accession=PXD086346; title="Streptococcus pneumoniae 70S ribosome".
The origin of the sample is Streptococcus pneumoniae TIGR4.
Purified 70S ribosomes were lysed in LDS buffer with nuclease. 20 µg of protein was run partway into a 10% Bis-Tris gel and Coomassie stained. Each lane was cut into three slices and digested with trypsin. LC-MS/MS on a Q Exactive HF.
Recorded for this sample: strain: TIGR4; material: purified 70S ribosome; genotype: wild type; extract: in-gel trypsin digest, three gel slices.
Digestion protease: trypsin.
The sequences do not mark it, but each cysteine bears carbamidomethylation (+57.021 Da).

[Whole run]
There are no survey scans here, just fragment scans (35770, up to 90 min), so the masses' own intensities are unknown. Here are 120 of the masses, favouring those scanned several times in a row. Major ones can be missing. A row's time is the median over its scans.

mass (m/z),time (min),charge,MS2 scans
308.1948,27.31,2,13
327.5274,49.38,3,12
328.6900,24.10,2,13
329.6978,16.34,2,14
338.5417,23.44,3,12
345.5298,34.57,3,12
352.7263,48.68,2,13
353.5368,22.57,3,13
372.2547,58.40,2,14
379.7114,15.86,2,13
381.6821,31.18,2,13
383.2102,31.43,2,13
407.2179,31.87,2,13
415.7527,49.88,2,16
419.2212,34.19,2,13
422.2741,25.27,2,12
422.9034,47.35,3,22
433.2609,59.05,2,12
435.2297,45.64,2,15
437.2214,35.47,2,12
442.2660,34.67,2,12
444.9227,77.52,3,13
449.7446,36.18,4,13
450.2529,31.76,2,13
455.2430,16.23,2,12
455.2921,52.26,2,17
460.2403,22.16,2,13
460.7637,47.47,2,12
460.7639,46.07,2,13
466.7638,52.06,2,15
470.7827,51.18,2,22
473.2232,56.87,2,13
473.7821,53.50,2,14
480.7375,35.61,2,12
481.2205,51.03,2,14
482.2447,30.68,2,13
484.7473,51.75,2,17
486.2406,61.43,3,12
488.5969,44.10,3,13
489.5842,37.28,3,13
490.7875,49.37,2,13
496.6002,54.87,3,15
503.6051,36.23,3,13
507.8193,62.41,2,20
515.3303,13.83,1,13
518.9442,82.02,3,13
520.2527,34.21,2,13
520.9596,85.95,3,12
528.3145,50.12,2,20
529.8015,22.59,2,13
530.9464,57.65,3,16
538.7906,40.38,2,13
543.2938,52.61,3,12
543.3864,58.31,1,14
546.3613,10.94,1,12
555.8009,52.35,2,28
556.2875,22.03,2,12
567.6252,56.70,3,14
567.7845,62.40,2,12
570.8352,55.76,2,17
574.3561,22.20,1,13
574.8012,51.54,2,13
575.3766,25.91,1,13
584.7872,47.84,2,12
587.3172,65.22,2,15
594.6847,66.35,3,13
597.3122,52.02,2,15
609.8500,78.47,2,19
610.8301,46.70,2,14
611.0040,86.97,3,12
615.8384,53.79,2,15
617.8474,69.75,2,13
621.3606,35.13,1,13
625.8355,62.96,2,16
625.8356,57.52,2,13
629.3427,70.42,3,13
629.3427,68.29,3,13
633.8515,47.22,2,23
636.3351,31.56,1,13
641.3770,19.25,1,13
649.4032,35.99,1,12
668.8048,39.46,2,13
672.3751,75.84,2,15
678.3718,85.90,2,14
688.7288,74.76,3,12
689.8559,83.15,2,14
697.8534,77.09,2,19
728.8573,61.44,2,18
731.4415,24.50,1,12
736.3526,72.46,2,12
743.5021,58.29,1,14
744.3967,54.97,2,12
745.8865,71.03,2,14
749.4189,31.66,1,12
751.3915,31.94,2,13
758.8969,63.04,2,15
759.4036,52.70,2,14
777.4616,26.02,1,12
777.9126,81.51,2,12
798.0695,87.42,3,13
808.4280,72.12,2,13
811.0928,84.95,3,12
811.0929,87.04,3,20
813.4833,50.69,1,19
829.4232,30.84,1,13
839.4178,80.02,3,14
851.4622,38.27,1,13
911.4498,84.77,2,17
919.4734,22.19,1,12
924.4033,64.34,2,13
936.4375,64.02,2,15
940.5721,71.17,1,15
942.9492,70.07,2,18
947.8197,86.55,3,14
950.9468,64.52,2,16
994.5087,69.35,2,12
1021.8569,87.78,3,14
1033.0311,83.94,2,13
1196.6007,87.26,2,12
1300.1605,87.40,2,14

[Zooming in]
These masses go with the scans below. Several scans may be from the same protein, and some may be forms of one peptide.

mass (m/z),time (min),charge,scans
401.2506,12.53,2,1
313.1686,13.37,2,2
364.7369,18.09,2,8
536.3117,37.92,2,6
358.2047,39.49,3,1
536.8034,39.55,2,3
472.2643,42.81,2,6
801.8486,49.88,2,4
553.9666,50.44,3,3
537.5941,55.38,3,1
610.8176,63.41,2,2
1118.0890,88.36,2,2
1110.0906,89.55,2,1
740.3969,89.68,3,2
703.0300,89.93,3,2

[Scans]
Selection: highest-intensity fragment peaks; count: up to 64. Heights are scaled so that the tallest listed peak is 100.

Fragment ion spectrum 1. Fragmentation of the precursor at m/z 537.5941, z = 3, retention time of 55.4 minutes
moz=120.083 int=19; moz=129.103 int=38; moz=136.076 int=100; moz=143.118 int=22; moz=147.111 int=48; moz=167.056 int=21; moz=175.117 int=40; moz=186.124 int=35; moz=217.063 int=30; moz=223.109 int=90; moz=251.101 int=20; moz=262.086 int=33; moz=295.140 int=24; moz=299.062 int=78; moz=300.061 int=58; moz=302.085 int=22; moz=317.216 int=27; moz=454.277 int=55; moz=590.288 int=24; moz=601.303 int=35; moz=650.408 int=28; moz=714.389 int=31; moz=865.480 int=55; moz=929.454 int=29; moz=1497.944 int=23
ID: M(+15.99)NGLSYSQLM(+15.99)HGLK
Confidence in the match: near certain
Protein: Large ribosomal subunit protein bL20 (rplT, P66112)
Ion assignments: 147.111 [y1], 317.216 [y3], 454.277 [y4], 601.303 [y5], 714.389 [y6], 590.288 [y10++], 262.086 [b2], 865.480 [y8-CH4SO], 136.076 [Y immonium]

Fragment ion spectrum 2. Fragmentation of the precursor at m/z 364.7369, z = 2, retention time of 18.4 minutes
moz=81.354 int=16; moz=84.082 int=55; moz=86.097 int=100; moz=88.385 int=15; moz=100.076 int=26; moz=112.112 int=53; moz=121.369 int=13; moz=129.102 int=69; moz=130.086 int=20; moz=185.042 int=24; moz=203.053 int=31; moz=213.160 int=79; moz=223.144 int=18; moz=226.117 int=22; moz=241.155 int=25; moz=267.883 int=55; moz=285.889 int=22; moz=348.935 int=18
ID: no peptide assigned

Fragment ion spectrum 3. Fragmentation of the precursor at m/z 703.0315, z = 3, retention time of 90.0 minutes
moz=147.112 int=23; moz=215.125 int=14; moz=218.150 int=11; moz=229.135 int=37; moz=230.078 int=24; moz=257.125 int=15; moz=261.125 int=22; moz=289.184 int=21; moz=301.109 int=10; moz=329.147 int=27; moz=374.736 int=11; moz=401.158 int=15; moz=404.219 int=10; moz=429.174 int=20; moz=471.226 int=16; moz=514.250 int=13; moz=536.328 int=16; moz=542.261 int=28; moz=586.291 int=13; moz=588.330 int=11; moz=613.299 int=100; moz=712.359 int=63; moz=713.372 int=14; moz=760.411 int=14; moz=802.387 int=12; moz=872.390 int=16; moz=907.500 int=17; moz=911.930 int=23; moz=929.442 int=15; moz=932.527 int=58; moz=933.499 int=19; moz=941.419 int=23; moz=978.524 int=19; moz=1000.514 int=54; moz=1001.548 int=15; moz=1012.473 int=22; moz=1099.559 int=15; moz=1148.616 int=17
ID: M(+15.99)LADLAVNDAVAFTALADAAK
Confidence in the match: near certain
Protein: Large ribosomal subunit protein bL20 (rplT, P66112)
Ion assignments: 147.112 [y1], 218.150 [y2], 289.184 [y3], 404.219 [y4], 588.330 [y6], 760.411 [y8], 907.500 [y9], 978.524 [y10], 1148.616 [y12], 261.125 [b2], 429.174 [b4-H2O], 542.261 [b5-H2O], 613.299 [b6-H2O], 712.359 [b7-H2O], 1012.473 [b10-H2O], 230.078 [internal-ND], 329.147 [internal-VND]

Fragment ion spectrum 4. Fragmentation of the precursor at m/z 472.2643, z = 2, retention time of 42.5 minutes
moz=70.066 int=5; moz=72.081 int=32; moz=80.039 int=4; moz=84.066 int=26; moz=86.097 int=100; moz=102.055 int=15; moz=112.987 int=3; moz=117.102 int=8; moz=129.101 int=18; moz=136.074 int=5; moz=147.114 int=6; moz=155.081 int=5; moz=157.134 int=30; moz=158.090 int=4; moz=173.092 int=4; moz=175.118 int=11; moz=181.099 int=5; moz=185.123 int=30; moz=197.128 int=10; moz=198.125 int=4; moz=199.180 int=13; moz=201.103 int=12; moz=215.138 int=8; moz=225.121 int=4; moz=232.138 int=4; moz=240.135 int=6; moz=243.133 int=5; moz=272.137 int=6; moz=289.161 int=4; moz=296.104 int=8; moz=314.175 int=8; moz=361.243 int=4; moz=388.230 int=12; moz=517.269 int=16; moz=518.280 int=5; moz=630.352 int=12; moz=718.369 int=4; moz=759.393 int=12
ID: LAEIEVNR
Confidence in the match: near certain
Protein: Large ribosomal subunit protein bL20 (rplT, P66112)
Ion assignments: 175.118 [y1], 289.161 [y2], 388.230 [y3], 517.269 [y4], 630.352 [y5], 759.393 [y6], 314.175 [b3], 158.090 [y1-NH3], 272.137 [y2-NH3], 157.134 [a2], 215.138 [internal-EI-CO], 225.121 [internal-EI-H2O], 243.133 [internal-EI], 72.081 [V immonium], 86.097 [L/I immonium], 102.055 [E immonium]

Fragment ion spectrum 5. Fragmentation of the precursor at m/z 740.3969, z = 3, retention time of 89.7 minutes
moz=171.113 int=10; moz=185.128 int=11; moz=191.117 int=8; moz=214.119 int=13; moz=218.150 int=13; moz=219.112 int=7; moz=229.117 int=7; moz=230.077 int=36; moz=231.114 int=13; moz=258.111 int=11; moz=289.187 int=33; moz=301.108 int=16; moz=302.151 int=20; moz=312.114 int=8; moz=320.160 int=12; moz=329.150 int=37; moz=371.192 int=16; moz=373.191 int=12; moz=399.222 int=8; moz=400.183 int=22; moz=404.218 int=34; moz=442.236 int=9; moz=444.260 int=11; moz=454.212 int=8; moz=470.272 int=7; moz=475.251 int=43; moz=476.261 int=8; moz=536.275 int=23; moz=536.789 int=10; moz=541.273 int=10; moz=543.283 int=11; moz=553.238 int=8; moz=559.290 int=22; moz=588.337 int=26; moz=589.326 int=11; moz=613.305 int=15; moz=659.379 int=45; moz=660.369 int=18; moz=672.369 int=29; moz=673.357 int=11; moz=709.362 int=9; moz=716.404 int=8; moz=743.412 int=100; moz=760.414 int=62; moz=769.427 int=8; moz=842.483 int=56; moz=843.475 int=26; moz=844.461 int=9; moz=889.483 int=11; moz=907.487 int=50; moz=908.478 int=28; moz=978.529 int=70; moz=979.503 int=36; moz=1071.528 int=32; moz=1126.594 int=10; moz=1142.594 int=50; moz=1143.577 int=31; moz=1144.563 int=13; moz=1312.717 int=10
Against scan 3, the neutral mass is about 112.10 Da heavier. Recurring here: that scan's y2, y3, y4, y6, y8, y9 and y10.
ID: KMLADLAVNDAVAFTALADAAK
Confidence in the match: near certain
Protein: Large ribosomal subunit protein bL20 (rplT, P66112)
Ion assignments: 218.150 [y2], 289.187 [y3], 404.218 [y4], 475.251 [y5], 588.337 [y6], 659.379 [y7], 760.414 [y8], 907.487 [y9], 978.529 [y10], 444.260 [b4], 559.290 [b5], 672.369 [b6], 743.412 [b7], 842.483 [b8], 536.275 [b10++], 1142.594 [b11], 1312.717 [b13], 908.478 [b18++], 889.483 [y9-H2O], 214.119 [b4-NH3++], 541.273 [b5-H2O], 171.113 [internal-AV], 185.128 [internal-LA], 191.117 [internal-AF-CO], 219.112 [internal-AF], 229.117 [internal-DL], 230.077 [internal-ND], 258.111 [internal-ADA], 302.151 [internal-AFT-H2O], 320.160 [internal-AFT], 371.192 [internal-ADLA], 399.222 [internal-DLAV], 400.183 [internal-AVND]

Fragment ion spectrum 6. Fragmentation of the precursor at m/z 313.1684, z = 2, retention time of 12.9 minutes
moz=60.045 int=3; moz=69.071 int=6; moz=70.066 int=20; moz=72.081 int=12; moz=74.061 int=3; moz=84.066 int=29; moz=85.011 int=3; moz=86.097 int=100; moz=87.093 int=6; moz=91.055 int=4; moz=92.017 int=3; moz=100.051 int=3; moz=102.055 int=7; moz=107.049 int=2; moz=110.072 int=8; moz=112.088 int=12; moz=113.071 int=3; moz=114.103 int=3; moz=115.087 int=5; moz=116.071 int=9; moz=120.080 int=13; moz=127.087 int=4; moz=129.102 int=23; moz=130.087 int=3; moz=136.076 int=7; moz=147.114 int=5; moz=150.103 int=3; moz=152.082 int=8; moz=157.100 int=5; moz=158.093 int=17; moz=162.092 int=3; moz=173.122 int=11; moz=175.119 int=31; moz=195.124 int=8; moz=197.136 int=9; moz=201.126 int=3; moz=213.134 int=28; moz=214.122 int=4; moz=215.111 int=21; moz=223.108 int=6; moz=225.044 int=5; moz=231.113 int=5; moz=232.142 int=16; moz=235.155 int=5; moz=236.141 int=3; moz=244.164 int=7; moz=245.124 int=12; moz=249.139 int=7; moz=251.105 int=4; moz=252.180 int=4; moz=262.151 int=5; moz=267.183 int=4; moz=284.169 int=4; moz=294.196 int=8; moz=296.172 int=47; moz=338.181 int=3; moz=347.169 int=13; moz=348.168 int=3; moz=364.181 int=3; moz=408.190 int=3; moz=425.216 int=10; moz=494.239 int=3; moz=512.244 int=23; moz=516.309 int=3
ID: no confident match

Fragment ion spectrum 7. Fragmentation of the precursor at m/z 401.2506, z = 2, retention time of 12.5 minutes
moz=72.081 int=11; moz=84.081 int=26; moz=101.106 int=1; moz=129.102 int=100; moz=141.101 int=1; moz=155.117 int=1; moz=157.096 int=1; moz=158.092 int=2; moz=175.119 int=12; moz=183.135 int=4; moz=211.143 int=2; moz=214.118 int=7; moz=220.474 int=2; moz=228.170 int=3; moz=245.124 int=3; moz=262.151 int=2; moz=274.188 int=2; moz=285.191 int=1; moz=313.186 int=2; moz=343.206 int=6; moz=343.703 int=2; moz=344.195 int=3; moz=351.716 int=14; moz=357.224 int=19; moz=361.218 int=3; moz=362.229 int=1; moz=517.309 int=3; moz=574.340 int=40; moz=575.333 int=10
ID: VKGGVVSR
Confidence in the match: near certain
Protein: Large ribosomal subunit protein bL20 (rplT, P66112)
Ion assignments: 175.119 [y1], 262.151 [y2], 361.218 [y3], 517.309 [y5], 351.716 [y7++], 228.170 [b2], 285.191 [b3], 158.092 [y1-NH3], 245.124 [y2-NH3], 343.206 [y3-H2O], 344.195 [y3-NH3], 211.143 [b2-NH3], 214.118 [internal-GGV], 313.186 [internal-GGVV], 72.081 [V immonium], 84.081 [K-NH3 immonium], 101.106 [K immonium]

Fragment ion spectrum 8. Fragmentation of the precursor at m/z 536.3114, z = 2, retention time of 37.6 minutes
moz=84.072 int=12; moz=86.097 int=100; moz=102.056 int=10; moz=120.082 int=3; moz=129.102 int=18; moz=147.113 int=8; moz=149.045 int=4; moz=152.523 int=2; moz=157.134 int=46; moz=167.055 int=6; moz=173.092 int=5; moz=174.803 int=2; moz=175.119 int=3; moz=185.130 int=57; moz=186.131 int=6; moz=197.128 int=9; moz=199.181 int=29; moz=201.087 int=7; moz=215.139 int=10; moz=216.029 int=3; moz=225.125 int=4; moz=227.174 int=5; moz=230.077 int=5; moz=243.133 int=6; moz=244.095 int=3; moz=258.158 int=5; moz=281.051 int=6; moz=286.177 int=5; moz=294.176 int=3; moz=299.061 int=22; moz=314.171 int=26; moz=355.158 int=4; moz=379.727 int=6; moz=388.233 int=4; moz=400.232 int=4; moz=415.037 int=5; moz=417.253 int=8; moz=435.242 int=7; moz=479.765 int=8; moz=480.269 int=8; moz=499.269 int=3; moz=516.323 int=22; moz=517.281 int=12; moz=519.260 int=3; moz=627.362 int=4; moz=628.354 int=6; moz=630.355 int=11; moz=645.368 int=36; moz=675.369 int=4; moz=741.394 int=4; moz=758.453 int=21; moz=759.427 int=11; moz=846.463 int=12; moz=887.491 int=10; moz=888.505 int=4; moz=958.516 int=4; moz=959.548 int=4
Compared with scan 4, this peptide measures about 128.09 Da heavier. Recurring here: that scan's b3. Shifted by that mass: scan 4's y2 to 417.253 (y3 here), y3 to 516.323 (y4 here), y4 to 645.368 (y5 here), y5 to 758.453 (y6 here), y6 to 887.491 (y7 here).
ID: LAEIEVNRK
Confidence in the match: near certain
Protein: Large ribosomal subunit protein bL20 (rplT, P66112)
Ion assignments: 147.113 [y1], 417.253 [y3], 516.323 [y4], 645.368 [y5], 758.453 [y6], 379.727 [y6++], 887.491 [y7], 958.516 [y8], 479.765 [y8++], 185.130 [b2], 314.171 [b3], 129.102 [y1-H2O], 400.232 [y3-NH3], 627.362 [y5-H2O], 628.354 [y5-NH3], 435.242 [y7-H2O++], 157.134 [a2], 286.177 [a3], 173.092 [internal-AE-CO], 201.087 [internal-AE], 215.139 [internal-EI-CO], 243.133 [internal-EI], 86.097 [L/I immonium], 102.056 [E immonium], 480.269 [y8++ M+1]

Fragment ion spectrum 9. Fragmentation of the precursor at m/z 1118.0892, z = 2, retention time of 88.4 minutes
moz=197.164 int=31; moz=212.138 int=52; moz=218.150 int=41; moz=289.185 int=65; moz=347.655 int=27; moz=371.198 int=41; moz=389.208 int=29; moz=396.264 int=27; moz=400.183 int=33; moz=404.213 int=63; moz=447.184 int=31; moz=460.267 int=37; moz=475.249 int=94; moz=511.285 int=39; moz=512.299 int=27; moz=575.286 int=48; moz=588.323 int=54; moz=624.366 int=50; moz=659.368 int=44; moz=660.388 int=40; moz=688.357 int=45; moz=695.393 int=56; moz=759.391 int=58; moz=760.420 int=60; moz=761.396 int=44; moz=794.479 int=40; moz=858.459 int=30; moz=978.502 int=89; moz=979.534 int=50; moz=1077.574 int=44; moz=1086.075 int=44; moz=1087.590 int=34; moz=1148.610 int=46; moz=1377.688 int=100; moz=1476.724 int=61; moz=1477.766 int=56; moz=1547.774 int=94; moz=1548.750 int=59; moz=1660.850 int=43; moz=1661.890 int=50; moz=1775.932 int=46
Against scan 5, the neutral mass is about 15.99 Da heavier. Recurring here: scan 5's y2, y3, y4, y5, y6, y7 and y8. Shifted by that mass: that scan's b4 to 460.267, b5 to 575.286, b6 to 688.357, b7 to 759.391, b8 to 858.459.
ID: KM(+15.99)LADLAVNDAVAFTALADAAK
Confidence in the match: near certain
Protein: Large ribosomal subunit protein bL20 (rplT, P66112)
Ion assignments: 218.150 [y2], 289.185 [y3], 404.213 [y4], 475.249 [y5], 588.323 [y6], 659.368 [y7], 760.420 [y8], 978.502 [y10], 1077.574 [y11], 1148.610 [y12], 1377.688 [y14], 1547.774 [y16], 1660.850 [y17], 1775.932 [y18], 460.267 [b4], 575.286 [b5], 688.357 [b6], 759.391 [b7], 858.459 [b8], 212.138 [b2-CH4SO], 511.285 [b5-CH4SO], 624.366 [b6-CH4SO], 1086.075 [precursor-CH4SO++], 400.183 [internal-AVND]

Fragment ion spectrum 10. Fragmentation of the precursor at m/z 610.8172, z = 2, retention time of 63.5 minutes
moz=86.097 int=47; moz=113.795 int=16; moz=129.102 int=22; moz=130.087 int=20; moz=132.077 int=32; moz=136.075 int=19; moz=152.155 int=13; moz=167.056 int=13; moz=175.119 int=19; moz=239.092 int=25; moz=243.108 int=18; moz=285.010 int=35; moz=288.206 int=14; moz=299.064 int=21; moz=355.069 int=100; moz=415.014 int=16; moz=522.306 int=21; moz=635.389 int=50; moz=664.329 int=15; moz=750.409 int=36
ID: NQDLDLAYLR
Confidence in the match: likely
Lower-ranked matches: NQDIDLAYLR - long shot
I/L variants: identical fragment masses.
Protein: Uncharacterized RNA methyltransferase SP_1029 (SP_1029, Q97R12) (or a close relative)
Ion assignments under the best match: 175.119 [y1], 288.206 [y2], 522.306 [y4], 635.389 [y5], 750.409 [y6], 243.108 [b2], 86.097 [L/I immonium], 136.075 [Y immonium]

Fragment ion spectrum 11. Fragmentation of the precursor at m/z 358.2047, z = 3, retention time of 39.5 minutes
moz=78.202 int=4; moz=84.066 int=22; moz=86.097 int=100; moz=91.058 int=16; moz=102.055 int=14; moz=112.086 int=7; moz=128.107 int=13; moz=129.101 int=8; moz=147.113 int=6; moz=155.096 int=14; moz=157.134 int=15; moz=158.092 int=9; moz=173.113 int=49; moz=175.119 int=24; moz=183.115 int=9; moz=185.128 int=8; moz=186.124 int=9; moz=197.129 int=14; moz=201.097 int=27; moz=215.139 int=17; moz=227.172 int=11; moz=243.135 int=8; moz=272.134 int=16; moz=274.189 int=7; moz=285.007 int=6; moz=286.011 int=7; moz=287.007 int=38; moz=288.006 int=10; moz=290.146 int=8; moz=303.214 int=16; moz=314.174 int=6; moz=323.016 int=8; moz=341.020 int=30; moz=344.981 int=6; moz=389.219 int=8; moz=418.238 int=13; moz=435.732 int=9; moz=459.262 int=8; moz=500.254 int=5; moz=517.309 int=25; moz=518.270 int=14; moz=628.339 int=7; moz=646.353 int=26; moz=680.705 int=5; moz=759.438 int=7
Relative to scan 8, this peptide measures about 0.98 Da heavier. Shared peaks include scan 8's b2, b3 and y1. Moved by the same mass: scan 8's y3 to 418.238, y4 to 517.309, y5 to 646.353, y6 to 759.438.
ID: LAEIEVN(+0.98)RK
Confidence in the match: near certain
Protein: Large ribosomal subunit protein bL20 (rplT, P66112)
Ion assignments: 147.113 [y1], 303.214 [y2], 418.238 [y3], 517.309 [y4], 646.353 [y5], 759.438 [y6], 185.128 [b2], 314.174 [b3], 129.101 [y1-H2O], 628.339 [y5-H2O], 435.732 [y7-H2O++], 157.134 [a2], 86.097 [L/I immonium], 102.055 [E immonium], 112.086 [R-NH3 immonium]

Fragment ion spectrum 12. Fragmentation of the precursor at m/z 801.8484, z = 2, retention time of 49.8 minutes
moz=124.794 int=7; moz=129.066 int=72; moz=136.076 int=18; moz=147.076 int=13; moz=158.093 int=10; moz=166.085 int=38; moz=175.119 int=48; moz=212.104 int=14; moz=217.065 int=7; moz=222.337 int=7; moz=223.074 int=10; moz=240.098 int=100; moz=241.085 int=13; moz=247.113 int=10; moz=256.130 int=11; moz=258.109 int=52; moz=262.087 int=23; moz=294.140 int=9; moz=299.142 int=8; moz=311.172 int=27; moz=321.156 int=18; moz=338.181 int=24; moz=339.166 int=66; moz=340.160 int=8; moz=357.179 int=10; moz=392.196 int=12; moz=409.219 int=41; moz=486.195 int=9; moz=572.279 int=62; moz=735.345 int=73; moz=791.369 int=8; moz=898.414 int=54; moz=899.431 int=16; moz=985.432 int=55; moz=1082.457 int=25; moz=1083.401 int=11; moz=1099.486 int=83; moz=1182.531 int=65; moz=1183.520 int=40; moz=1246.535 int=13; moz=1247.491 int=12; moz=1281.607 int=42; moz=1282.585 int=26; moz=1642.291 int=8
ID: EQVM(+15.99)NSYYYAYR
Confidence in the match: near certain
Protein: Large ribosomal subunit protein bL20 (rplT, P66112)
Ion assignments: 175.119 [y1], 338.181 [y2], 409.219 [y3], 572.279 [y4], 735.345 [y5], 898.414 [y6], 985.432 [y7], 1099.486 [y8], 1246.535 [y9], 258.109 [b2], 357.179 [b3], 158.093 [y1-NH3], 321.156 [y2-NH3], 392.196 [y3-NH3], 1082.457 [y8-NH3], 240.098 [b2-H2O], 241.085 [b2-NH3], 339.166 [b3-H2O], 486.195 [b4-H2O], 1247.491 [b10-H2O], 247.113 [internal-VM(+15.99)], 262.087 [internal-M(+15.99)N], 136.076 [Y immonium]

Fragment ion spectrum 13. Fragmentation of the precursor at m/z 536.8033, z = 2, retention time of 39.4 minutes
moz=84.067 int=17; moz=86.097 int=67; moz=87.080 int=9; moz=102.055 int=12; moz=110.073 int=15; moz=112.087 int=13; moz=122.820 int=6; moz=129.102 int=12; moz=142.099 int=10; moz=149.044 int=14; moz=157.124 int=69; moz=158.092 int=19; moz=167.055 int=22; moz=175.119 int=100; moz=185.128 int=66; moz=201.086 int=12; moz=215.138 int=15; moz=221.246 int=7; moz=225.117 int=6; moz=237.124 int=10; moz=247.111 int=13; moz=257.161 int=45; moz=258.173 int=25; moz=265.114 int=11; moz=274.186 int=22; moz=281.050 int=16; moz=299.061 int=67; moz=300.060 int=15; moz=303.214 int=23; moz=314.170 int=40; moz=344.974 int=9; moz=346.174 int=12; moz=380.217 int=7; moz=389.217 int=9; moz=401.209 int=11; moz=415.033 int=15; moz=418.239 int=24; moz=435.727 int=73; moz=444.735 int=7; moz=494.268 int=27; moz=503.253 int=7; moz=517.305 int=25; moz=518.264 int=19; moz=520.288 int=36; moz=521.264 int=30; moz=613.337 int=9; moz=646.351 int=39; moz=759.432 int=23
The same neutral mass as scan 11, at another charge and at about the same time. The peaks in common include that scan's b2, b3, y2, y3, y4, y5 and y6.
ID: LAEIEVN(+0.98)RK
Confidence in the match: near certain
Protein: Large ribosomal subunit protein bL20 (rplT, P66112)
Ion assignments: 303.214 [y2], 418.239 [y3], 517.305 [y4], 646.351 [y5], 759.432 [y6], 380.217 [y6++], 444.735 [y7++], 185.128 [b2], 314.170 [b3], 129.102 [y1-H2O], 401.209 [y3-NH3], 86.097 [L/I immonium], 102.055 [E immonium], 112.087 [R-NH3 immonium]

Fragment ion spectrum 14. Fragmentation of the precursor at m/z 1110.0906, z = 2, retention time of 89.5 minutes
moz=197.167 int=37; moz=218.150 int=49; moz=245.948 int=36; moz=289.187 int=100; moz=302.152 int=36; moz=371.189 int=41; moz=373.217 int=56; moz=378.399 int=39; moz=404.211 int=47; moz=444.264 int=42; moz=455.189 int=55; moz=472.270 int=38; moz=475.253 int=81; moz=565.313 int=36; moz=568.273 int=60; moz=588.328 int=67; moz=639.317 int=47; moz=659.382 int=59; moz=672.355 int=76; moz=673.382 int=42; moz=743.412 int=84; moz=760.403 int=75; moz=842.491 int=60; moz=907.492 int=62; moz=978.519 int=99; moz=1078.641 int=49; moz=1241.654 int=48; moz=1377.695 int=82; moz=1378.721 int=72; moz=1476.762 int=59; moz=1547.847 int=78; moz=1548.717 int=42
Same neutral mass as scan 5, at another charge and at about the same time. Recurring here: scan 5's y2, y3, y4, y5, y6, y7, y9 and y10.
ID: KMLADLAVNDAVAFTALADAAK
Confidence in the match: near certain
Protein: Large ribosomal subunit protein bL20 (rplT, P66112)
Ion assignments: 218.150 [y2], 289.187 [y3], 404.211 [y4], 475.253 [y5], 588.328 [y6], 659.382 [y7], 907.492 [y9], 978.519 [y10], 1377.695 [y14], 1476.762 [y15], 444.264 [b4], 743.412 [b7], 842.491 [b8], 1241.654 [b12]

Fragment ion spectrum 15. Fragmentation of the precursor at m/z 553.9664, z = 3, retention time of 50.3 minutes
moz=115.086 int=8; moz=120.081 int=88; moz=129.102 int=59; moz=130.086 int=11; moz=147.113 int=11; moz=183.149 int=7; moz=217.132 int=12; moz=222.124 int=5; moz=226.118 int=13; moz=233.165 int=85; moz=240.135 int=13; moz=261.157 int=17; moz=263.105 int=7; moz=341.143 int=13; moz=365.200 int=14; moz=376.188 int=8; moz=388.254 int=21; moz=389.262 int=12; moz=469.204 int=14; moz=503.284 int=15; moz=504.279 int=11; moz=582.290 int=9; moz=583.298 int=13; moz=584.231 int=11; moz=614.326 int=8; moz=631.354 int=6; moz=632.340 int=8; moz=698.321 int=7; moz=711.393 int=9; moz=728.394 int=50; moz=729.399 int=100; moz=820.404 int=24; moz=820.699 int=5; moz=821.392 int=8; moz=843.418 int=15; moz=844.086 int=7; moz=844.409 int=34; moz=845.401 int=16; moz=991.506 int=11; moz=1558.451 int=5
ID: unknown

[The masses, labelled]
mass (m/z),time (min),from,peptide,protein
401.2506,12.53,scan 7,VKGGVVSR,rplT
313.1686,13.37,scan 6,unassigned,-
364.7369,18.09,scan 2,unassigned,-
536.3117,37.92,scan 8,LAEIEVNRK,rplT
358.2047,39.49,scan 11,LAEIEVN(+0.98)RK,rplT
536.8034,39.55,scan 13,LAEIEVN(+0.98)RK,rplT
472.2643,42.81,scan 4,LAEIEVNR,rplT
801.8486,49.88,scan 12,EQVM(+15.99)NSYYYAYR,rplT
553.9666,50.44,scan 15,unassigned,-
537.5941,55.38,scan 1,M(+15.99)NGLSYSQLM(+15.99)HGLK,rplT
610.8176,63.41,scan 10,NQDLDLAYLR (I or L uncertain),SP_1029 (or a close relative)
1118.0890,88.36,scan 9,KM(+15.99)LADLAVNDAVAFTALADAAK,rplT
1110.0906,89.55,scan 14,KMLADLAVNDAVAFTALADAAK,rplT
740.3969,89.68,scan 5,KMLADLAVNDAVAFTALADAAK,rplT
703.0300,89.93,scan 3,M(+15.99)LADLAVNDAVAFTALADAAK,rplT

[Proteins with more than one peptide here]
- Scans 1, 3, 4, 5, 7, 8, 9, 11, 12, 13 and 14: 7 peptides of Large ribosomal subunit protein bL20 (rplT, P66112). These scans cover residues 4-11, 37-48 and 71-114 of its 119 residues.